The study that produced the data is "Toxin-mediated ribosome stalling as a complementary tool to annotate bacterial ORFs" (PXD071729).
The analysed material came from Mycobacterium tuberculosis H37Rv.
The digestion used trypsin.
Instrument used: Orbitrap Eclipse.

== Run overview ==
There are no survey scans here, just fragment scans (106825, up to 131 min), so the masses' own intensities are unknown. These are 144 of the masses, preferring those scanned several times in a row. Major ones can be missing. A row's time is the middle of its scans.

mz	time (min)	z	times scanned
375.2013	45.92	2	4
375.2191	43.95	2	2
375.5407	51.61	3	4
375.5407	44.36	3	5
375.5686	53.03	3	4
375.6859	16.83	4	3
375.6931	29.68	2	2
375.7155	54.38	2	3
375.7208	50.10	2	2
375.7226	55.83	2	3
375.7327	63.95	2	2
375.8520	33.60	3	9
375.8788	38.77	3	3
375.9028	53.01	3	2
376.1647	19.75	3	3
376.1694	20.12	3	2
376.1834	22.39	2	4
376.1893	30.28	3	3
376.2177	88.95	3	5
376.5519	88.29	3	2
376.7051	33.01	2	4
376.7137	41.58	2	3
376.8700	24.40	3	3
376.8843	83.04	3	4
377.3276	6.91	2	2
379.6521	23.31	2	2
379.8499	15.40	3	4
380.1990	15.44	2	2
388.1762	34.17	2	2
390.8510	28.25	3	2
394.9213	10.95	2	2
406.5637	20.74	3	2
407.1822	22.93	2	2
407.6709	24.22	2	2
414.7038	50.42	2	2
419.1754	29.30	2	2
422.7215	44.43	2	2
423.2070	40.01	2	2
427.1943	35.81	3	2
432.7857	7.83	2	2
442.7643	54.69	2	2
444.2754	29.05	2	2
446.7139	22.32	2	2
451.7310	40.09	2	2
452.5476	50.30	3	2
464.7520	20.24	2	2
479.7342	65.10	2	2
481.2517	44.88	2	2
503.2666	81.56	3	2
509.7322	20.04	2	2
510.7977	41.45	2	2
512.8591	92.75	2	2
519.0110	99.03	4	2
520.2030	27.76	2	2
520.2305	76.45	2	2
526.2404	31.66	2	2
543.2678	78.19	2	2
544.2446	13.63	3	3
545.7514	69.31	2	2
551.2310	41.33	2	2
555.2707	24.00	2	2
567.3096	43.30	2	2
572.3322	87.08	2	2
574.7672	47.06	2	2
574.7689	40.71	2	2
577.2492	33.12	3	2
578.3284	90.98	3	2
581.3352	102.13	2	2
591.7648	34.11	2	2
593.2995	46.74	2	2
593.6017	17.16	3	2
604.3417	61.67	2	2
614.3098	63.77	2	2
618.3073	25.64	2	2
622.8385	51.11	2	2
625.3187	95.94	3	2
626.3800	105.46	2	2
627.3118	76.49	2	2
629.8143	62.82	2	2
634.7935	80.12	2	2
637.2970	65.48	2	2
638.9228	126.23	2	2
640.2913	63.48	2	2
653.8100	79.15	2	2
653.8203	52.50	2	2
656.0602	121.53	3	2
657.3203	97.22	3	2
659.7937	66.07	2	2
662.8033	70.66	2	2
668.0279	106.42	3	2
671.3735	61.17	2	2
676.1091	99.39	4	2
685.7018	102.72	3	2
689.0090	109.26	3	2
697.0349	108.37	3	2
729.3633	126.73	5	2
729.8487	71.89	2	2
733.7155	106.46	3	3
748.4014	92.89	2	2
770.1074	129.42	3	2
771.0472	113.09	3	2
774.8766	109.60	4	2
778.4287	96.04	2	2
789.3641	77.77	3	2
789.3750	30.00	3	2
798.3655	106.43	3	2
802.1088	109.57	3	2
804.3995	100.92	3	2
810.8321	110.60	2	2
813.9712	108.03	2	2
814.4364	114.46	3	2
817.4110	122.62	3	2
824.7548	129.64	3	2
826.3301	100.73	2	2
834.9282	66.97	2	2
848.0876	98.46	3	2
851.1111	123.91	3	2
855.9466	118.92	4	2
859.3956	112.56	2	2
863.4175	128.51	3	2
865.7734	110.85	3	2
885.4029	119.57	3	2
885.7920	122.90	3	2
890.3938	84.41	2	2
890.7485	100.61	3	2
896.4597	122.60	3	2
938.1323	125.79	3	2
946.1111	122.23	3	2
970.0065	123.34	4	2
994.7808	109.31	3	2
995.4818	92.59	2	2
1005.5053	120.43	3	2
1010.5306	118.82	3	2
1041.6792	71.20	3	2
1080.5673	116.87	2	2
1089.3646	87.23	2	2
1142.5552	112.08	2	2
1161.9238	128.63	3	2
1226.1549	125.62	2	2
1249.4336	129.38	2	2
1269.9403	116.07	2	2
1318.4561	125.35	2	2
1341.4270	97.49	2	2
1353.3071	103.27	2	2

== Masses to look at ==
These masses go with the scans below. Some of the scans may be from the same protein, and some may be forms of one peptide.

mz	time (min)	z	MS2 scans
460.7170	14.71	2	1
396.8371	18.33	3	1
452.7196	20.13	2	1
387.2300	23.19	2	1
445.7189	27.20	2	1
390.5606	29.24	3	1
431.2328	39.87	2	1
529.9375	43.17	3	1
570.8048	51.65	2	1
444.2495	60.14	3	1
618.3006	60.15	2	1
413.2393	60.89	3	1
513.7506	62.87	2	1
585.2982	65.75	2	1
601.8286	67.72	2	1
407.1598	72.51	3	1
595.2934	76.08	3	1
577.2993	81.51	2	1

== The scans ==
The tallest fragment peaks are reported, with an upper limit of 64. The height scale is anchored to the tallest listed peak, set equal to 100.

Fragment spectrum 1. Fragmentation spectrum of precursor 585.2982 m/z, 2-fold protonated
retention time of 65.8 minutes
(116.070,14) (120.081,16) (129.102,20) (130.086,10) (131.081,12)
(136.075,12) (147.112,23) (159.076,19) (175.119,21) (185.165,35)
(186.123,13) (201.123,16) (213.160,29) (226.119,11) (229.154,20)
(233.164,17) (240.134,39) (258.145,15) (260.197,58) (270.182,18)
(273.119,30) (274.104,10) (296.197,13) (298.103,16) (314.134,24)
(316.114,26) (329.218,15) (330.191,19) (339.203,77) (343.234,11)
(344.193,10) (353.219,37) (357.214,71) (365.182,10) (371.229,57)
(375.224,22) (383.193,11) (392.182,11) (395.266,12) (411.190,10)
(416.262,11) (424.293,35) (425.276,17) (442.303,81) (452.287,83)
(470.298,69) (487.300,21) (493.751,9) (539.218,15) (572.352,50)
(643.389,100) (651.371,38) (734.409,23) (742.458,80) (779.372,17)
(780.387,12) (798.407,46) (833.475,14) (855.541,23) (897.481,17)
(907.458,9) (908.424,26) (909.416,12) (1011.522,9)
Best match: TGNVM[Oxidation]YLDIK (near certain, 99%)
Annotated peaks:
y1: 147.112
y2: 260.197
y3: 375.224
y5: 651.371
y6: 798.407
y7: 897.481
y8: 1011.522
b2: 159.076
b3: 273.119
y1-H2O: 129.102
y1-NH3: 130.086
y3-H2O: 357.214
y4-H2O: 470.298
y6-CH4SO: 734.409
y7-CH4SO: 833.475
a2: 131.081
int YLD: 392.182
int M[Oxidation]YLD: 539.218
imm Y: 136.075
Probably co-isolated: EGEIVAGVIQR [z=2] - y1 175.119, b3 316.114, y3 416.262, y5 572.352, y6 643.389, y7 742.458, y8 855.541

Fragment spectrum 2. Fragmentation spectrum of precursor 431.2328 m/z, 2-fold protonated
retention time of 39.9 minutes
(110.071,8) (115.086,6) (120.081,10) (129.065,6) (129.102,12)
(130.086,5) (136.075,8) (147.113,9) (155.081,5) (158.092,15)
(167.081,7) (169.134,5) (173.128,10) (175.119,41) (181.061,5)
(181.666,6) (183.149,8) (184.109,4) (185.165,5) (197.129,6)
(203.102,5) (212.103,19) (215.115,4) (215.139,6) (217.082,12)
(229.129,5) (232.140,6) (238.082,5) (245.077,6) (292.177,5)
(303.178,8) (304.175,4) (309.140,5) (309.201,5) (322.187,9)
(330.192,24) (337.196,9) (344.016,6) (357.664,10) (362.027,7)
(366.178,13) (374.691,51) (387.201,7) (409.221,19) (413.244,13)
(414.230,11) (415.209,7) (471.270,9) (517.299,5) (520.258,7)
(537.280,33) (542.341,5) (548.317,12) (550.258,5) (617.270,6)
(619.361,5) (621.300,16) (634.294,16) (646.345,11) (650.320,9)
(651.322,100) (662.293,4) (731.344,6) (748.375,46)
Best match: LPNQSFR (near certain, 99%)
Annotated peaks:
y1: 175.119
y2: 322.187
y3: 409.221
y4: 537.280
y5: 651.322
y6: 748.375
y6^2+: 374.691
y1-NH3: 158.092
y2-H2O: 304.175
y4-NH3: 520.258
y5-NH3: 634.294
y6-NH3: 731.344
y6-NH3^2+: 366.178
a2: 183.149
int PN-CO: 184.109
int PN: 212.103
imm F: 120.081

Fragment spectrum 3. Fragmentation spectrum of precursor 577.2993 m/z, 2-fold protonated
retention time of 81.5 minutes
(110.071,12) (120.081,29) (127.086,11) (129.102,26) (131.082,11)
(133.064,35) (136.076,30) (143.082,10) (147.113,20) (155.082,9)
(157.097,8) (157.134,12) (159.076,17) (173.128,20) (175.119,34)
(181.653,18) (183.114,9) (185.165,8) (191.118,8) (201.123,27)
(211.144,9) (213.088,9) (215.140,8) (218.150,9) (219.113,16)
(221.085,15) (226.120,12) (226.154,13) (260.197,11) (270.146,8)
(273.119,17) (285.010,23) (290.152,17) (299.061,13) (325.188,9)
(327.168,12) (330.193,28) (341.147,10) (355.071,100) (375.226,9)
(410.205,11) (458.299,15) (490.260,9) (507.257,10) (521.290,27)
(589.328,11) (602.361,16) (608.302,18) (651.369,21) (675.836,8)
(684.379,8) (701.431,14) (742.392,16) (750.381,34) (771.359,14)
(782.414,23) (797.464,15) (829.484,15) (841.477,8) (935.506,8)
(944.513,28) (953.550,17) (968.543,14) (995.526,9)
Compared with scan 1, this peptide measures about 16.00 Da lighter. Shared peaks include that scan's b2, b3, y1, y2, y3 and y5. Moved by the same mass: that scan's y6 to 782.414, y8 to 995.526.
Best match: TGNVMYLDIK (near certain, 99%)
Annotated peaks:
y1: 147.113
y2: 260.197
y3: 375.226
y5: 651.369
y6: 782.414
y8: 995.526
b2: 159.076
b3: 273.119
y1-H2O: 129.102
a2: 131.082
imm Y: 136.076

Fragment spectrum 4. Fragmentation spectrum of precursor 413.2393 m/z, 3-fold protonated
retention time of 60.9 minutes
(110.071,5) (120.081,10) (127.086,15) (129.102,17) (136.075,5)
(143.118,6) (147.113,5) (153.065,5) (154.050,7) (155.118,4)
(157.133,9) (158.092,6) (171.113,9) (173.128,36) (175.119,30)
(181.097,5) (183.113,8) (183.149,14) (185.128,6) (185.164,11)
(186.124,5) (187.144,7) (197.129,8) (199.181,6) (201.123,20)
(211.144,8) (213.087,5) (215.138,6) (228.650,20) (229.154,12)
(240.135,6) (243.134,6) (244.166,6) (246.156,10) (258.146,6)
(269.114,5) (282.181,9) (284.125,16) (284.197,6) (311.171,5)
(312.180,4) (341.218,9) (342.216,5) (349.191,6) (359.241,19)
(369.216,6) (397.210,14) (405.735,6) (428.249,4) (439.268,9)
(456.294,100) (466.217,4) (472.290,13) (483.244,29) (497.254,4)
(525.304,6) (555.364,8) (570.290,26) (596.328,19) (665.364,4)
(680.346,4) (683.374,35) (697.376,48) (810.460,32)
Best match: AGVTVITLGNHR (near certain, 99%)
Annotated peaks:
y1: 175.119
y2: 312.180
y4: 483.244
y5: 596.328
y6: 697.376
y6^2+: 349.191
y7: 810.460
y7^2+: 405.735
b5: 428.249
y1-NH3: 158.092
y4-NH3: 466.217
y6-NH3: 680.346
b4-H2O: 311.171
int GVT-H2O: 240.135
int GVT: 258.146
imm H: 110.071

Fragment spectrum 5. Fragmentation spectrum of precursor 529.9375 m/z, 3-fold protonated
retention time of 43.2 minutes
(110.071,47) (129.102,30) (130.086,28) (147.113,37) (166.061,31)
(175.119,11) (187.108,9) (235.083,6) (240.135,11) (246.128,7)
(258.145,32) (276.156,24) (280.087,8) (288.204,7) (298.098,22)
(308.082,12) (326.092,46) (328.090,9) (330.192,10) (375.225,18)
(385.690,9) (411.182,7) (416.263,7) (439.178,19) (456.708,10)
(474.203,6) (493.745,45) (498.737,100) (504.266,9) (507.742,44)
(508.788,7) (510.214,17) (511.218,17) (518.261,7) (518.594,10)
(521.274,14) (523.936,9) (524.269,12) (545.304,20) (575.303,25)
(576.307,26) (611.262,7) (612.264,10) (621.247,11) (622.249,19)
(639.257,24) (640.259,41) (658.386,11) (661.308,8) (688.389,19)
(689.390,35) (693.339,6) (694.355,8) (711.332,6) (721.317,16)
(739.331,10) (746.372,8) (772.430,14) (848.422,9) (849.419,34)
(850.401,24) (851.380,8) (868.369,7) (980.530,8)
Best match: EAGNHVAHNIEQLR (very likely, 90%)
Annotated peaks:
y1: 175.119
y2: 288.204
y3: 416.263
y4: 545.304
y5: 658.386
y6: 772.430
y8: 980.530
y12^2+: 694.355
b7-H2O: 661.308
b9-H2O^2+: 456.708
parent-H2O^3+: 523.936
parent-NH3^3+: 524.269
imm H: 110.071

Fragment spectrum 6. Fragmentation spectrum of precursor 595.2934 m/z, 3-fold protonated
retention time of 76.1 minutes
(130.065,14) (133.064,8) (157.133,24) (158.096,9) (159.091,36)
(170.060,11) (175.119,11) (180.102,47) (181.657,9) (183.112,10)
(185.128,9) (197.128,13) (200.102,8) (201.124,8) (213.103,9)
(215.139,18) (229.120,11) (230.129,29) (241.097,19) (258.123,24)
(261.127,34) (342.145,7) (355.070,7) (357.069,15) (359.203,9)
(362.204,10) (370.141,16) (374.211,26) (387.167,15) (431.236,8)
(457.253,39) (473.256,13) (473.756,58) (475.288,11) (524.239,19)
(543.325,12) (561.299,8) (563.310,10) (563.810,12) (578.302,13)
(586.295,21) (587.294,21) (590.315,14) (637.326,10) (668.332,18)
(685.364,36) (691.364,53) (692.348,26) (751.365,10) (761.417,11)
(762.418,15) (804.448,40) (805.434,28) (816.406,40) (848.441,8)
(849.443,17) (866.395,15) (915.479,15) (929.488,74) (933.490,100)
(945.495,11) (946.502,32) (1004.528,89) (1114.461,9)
Best match: no reliable match
A peptide near this m/z would explain some peaks: WAEITDLSGAK [z=2] - b2 258.123, y4 362.204, b3 387.167, y5 475.288, y6 590.315, y7 691.364, y8 804.448, y9 933.490, y10 1004.528

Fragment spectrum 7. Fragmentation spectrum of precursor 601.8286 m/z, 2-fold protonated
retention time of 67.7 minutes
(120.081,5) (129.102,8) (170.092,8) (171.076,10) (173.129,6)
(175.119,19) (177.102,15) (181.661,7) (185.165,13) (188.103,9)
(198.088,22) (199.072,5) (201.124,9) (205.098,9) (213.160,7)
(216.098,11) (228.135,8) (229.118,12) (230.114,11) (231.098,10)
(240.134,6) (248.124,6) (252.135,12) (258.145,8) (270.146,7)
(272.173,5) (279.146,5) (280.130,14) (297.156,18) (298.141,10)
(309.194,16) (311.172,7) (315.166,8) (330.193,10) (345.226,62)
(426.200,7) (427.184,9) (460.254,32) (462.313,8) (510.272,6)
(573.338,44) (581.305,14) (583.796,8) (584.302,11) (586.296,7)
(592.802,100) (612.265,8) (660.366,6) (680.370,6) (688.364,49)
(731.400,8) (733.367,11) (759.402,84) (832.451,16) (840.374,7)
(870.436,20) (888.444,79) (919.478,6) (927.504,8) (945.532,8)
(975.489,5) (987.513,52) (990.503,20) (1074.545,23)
Best match: IVASVFANEPR (very likely, 90%)
Annotated peaks:
y1: 175.119
y2: 272.173
y5: 586.296
y6: 733.367
y8: 919.478
y9: 990.503
b2: 213.160
a2: 185.165
imm F: 120.081

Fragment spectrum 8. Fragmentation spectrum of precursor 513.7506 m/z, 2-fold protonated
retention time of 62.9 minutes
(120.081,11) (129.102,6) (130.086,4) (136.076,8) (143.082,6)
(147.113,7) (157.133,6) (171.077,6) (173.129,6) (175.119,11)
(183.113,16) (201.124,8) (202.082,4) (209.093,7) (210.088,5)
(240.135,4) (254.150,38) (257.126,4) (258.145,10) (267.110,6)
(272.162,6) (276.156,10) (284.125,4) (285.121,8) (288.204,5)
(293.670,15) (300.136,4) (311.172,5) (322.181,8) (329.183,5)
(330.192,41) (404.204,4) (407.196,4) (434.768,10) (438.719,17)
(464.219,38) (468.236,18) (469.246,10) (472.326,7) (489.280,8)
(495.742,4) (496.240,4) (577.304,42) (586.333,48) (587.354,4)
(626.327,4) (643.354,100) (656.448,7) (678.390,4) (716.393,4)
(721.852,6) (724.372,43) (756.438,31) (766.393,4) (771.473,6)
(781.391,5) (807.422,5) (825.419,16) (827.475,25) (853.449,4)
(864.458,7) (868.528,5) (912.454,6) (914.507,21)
Best match: GGSTFLGMEK (near certain, 99%)
Annotated peaks:
y1: 147.113
y2: 276.156
y3: 407.196
y4: 464.219
y5: 577.304
y6: 724.372
y7: 825.419
y8: 912.454
b3: 202.082
y1-H2O: 129.102
y1-NH3: 130.086
y2-H2O: 258.145
y7-H2O^2+: 404.204
b4-H2O: 285.121
imm F: 120.081
Probably co-isolated: LSALGPGGLSR [z=2] - y1 175.119, b2 201.124, b3 272.162, y5 489.280, y6 586.333, y7 643.354, y8 756.438, y9 827.475, y10 914.507

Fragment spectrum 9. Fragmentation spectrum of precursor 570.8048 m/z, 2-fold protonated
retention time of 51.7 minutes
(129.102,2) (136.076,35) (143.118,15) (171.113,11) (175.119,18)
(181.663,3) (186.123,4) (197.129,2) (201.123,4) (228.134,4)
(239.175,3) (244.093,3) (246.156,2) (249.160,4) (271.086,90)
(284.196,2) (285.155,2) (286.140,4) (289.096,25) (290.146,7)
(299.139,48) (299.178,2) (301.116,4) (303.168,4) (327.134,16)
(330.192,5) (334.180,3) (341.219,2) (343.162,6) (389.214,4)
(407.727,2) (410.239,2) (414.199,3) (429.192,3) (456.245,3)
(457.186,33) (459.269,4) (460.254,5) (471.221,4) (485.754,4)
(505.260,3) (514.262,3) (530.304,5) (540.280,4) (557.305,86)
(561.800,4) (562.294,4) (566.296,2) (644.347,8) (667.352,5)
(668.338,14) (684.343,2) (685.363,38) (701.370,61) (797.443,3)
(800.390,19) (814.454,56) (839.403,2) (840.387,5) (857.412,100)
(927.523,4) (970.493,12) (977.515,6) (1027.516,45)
Best match: IGIGDQPAVDR (near certain, 99%)
Annotated peaks:
y1: 175.119
y2: 290.146
y3: 389.214
y4: 460.254
y5: 557.305
y6: 685.363
y7: 800.390
y8: 857.412
y9: 970.493
y9^2+: 485.754
y10: 1027.516
y10^2+: 514.262
b2: 171.113
b3: 284.196
b4: 341.219
b5: 456.245
y5-NH3: 540.280
y6-H2O: 667.352
y6-NH3: 668.338
y6-H2O^2+: 334.180
y8-H2O: 839.403
y8-NH3: 840.387
y10-H2O^2+: 505.260
b6-H2O: 566.296
a2: 143.118
parent-H2O^2+: 561.800
parent-NH3^2+: 562.294
int GIG: 228.134
int DQ: 244.093
int IGD: 286.140
int GDQ: 301.116
int GIGD: 343.162
int IGDQ: 414.199
Probably co-isolated: YYIGNANVAR [z=2] - y2 246.156, b2 327.134, y4 459.269, y5 530.304, y6 644.347, y7 701.370, y8 814.454, y9 977.515

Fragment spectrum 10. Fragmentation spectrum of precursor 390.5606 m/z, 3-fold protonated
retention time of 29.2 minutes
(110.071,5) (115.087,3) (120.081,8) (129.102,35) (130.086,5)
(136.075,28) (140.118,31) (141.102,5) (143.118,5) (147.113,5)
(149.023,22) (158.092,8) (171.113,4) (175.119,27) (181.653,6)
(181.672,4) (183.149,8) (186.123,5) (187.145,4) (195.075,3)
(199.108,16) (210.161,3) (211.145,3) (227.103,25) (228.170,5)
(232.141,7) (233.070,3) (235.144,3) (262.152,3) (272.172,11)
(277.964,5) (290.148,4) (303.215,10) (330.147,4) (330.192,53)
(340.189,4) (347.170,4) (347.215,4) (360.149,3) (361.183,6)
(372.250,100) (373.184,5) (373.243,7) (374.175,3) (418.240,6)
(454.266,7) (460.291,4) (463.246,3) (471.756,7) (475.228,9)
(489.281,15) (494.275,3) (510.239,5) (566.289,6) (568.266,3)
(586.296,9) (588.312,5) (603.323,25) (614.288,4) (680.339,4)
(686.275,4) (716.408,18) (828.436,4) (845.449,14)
Best match: KVPEINADRK (near certain, 99%)
Annotated peaks:
y1: 147.113
y2: 303.215
y3: 418.240
y4: 489.281
y5: 603.323
y6: 716.408
y7: 845.449
y8^2+: 471.756
b2: 228.170
b4: 454.266
y1-H2O: 129.102
y1-NH3: 130.086
y5-NH3: 586.296
y8-NH3^2+: 463.246
b2-H2O: 210.161
b2-NH3: 211.145
int PEI: 340.189

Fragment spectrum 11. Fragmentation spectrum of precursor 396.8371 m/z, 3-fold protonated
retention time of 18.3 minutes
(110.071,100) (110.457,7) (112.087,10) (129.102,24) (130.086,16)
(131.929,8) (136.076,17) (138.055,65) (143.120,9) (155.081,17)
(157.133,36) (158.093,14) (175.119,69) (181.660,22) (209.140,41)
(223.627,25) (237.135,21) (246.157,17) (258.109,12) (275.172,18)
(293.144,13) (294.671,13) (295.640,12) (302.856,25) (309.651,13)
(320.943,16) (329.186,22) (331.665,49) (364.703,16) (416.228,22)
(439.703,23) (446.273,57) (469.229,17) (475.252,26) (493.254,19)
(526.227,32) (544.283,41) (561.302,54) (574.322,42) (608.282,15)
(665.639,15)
Best match: M[Oxidation]YTDTDRDR (very likely, 95%)
Annotated peaks:
y1: 175.119
y3^2+: 223.627
y5^2+: 331.665
y7^2+: 439.703
y1-NH3: 158.093
imm R-NH3: 112.087
imm Y: 136.076

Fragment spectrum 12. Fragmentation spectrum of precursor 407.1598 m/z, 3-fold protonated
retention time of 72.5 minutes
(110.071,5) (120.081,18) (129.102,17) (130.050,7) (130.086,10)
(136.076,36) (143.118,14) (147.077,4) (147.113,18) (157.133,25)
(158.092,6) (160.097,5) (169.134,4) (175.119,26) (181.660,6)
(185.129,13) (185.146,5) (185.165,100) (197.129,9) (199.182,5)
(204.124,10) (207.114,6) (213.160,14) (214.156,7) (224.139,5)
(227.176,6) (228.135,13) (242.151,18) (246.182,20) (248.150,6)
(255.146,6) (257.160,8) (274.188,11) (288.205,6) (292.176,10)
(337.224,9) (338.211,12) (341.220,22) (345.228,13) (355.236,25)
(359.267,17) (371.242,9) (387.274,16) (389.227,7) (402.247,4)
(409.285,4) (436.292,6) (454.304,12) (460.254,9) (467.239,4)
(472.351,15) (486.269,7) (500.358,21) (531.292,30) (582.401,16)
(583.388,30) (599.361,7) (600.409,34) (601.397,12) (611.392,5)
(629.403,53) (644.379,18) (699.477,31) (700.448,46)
Best match: unknown

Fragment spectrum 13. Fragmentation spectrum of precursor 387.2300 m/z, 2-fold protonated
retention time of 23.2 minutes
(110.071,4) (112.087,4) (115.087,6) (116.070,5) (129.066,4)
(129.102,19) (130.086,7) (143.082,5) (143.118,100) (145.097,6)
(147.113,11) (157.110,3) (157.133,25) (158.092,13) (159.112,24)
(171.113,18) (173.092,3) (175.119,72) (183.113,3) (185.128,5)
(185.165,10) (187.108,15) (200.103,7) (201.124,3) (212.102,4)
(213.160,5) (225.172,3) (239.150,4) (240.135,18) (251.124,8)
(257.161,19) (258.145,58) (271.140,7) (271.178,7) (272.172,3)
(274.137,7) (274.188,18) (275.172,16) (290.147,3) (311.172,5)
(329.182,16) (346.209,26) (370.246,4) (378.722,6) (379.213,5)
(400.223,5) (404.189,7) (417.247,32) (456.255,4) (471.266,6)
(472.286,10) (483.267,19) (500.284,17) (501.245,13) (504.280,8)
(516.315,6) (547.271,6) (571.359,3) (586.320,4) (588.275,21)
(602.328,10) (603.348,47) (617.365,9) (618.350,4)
Best match: AVSVAAQK (near certain, 99%)
Annotated peaks:
y1: 147.113
y2: 275.172
y3: 346.209
y4: 417.247
y5: 516.315
y6: 603.348
b2: 171.113
b3: 258.145
y1-H2O: 129.102
y1-NH3: 130.086
y2-H2O: 257.161
y3-NH3: 329.182
y4-NH3: 400.223
y6-NH3: 586.320
b3-H2O: 240.135
a2: 143.118
int AA-CO: 115.087
int AA: 143.082
int VS-CO: 159.112
int VS: 187.108
int AQ: 200.103
int AAQ: 271.140

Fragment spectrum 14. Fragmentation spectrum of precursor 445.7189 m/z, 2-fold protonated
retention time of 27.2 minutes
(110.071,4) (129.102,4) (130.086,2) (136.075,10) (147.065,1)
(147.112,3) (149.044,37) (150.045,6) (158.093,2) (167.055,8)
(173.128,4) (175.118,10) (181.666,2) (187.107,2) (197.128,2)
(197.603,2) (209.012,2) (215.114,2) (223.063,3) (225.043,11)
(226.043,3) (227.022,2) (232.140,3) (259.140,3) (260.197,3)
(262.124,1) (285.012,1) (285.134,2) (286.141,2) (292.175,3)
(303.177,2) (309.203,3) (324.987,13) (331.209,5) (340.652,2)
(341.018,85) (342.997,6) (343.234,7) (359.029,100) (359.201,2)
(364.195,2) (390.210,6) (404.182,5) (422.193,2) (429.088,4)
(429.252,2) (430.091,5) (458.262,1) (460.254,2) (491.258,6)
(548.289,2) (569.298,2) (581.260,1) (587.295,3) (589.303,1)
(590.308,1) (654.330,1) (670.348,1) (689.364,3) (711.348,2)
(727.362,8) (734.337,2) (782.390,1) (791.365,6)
Best match: VGM[Oxidation]EDPVK (very likely, 90%)
Annotated peaks:
y1: 147.112
y3: 343.234
y4: 458.262
y5: 587.295
y6: 734.337
y7: 791.365
y1-NH3: 130.086
y5-H2O: 569.298
y7-CH4SO: 727.362
b6-CH4SO: 581.260
a2: 129.102
Probably co-isolated: HFHEAGYTSAGR [z=3] - y1 175.118, y2 232.140, b2 285.134, y3 303.177, y4 390.210, b3 422.193, y5 491.258

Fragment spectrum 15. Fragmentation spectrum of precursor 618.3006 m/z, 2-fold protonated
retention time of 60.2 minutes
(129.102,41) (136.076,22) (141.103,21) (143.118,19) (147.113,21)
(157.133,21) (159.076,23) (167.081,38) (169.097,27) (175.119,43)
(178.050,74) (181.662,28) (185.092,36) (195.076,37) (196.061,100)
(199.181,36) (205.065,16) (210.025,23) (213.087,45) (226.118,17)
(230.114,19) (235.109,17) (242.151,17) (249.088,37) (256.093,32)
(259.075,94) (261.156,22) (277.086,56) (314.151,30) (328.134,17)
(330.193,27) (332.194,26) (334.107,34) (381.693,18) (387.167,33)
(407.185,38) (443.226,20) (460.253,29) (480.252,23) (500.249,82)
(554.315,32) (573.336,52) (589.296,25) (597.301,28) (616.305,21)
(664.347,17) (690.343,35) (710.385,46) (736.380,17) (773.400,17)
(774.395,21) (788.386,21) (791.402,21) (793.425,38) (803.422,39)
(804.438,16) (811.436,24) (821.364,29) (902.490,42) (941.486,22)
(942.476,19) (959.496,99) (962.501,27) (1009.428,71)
Best match: M[Oxidation]GEVLTGELDR (very likely, 90%)
Annotated peaks:
y1: 175.119
y5: 589.296
y6: 690.343
y7: 803.422
y8: 902.490
b2: 205.065
b3: 334.107

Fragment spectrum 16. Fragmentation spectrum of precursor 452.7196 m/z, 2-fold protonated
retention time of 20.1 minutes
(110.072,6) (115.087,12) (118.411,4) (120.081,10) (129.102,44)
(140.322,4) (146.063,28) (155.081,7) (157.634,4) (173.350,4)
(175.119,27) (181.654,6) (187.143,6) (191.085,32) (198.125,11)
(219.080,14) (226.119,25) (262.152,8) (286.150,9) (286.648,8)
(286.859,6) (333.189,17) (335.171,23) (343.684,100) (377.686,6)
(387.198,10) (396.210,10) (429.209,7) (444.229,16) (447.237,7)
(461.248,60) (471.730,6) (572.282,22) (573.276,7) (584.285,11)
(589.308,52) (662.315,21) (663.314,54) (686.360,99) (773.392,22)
Best match: MSPQQASR (near certain, 99%)
Annotated peaks:
y1: 175.119
y2: 262.152
y3: 333.189
y4: 461.248
y5: 589.308
y6: 686.360
y6^2+: 343.684
y7: 773.392
y7^2+: 387.198
b2: 219.080
y5-NH3: 572.282
y5-H2O^2+: 286.150
y6-NH3^2+: 335.171
a2: 191.085
int PQ-CO: 198.125
int PQ: 226.119

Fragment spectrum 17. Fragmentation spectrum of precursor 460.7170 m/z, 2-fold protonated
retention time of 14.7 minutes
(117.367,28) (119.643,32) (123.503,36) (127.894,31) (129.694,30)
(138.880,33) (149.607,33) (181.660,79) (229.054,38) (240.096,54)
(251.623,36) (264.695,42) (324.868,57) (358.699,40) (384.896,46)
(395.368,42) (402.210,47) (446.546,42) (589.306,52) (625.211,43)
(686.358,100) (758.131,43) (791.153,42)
Best match: M[Oxidation]SPQQASR (very likely, 90%)
Annotated peaks:
y5: 589.306
y6: 686.358

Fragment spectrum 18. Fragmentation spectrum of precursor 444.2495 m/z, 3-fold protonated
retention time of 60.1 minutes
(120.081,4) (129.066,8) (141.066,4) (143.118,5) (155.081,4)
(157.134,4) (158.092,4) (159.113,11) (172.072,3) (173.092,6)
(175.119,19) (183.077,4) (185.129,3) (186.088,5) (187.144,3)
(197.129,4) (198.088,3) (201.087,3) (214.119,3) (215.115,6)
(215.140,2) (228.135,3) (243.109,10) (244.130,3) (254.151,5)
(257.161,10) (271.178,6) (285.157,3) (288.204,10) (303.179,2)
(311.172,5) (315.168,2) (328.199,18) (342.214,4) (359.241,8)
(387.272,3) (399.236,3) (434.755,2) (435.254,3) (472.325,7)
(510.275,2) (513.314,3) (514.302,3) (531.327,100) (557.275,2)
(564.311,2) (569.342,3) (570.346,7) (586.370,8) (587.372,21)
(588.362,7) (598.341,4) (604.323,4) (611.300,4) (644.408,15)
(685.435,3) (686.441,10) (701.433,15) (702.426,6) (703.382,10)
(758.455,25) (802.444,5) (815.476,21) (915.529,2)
Best match: SVQTLVDGDKLR (near certain, 98%)
Annotated peaks:
y1: 175.119
y2: 288.204
y4: 531.327
y6: 703.382
y7: 802.444
y8: 915.529
b3: 315.168
y1-NH3: 158.092
y2-NH3: 271.178
y4-H2O: 513.314
y4-NH3: 514.302
y4-H2O^2+: 257.161
y10-NH3^2+: 564.311
a2: 159.113
Probably co-isolated: EAVNLALR [z=2] - b2 201.087, y3 359.241, y4 472.325, y5 586.370, y6 685.435

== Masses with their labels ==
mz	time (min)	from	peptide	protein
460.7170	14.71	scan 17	M[Oxidation]SPQQASR	eccCa1
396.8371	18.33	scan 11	M[Oxidation]YTDTDRDR	eccCa1
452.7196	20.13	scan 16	MSPQQASR	eccCa1
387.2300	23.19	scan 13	AVSVAAQK	Conserved protein (I6X8G2)
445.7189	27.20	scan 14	VGM[Oxidation]EDPVK	eccCa1
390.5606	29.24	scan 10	KVPEINADRK	eccCa1
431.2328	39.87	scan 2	LPNQSFR	eccCa1
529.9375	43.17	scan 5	EAGNHVAHNIEQLR	tpiA
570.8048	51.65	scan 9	IGIGDQPAVDR	eccCa1
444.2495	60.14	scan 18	SVQTLVDGDKLR	tpiA
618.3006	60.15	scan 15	M[Oxidation]GEVLTGELDR	eccCa1
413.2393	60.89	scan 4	AGVTVITLGNHR	eccCa1
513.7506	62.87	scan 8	GGSTFLGMEK	eccCa1
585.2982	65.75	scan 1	TGNVM[Oxidation]YLDIK	eccCa1
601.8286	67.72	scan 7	IVASVFANEPR	mbtK
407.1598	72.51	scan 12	unlabelled	-
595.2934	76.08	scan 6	unlabelled	-
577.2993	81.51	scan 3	TGNVMYLDIK	eccCa1

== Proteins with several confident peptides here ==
- Scans 1, 2, 3, 4, 8, 9, 10, 11, 14, 15, 16 and 17: 10 peptides of ESX-1 secretion system protein EccCa1 (eccCa1, P9WNB3). These scans cover residues 94-103, 161-171, 337-348, 366-372, 381-388, 436-444, 455-464, 514-523, 544-554 and 688-695 of its 747 residues.
- Scans 5 and 18: 2 peptides of Triosephosphate isomerase (tpiA, P9WG43). These scans cover residues 52-63 and 140-153 of its 261 residues.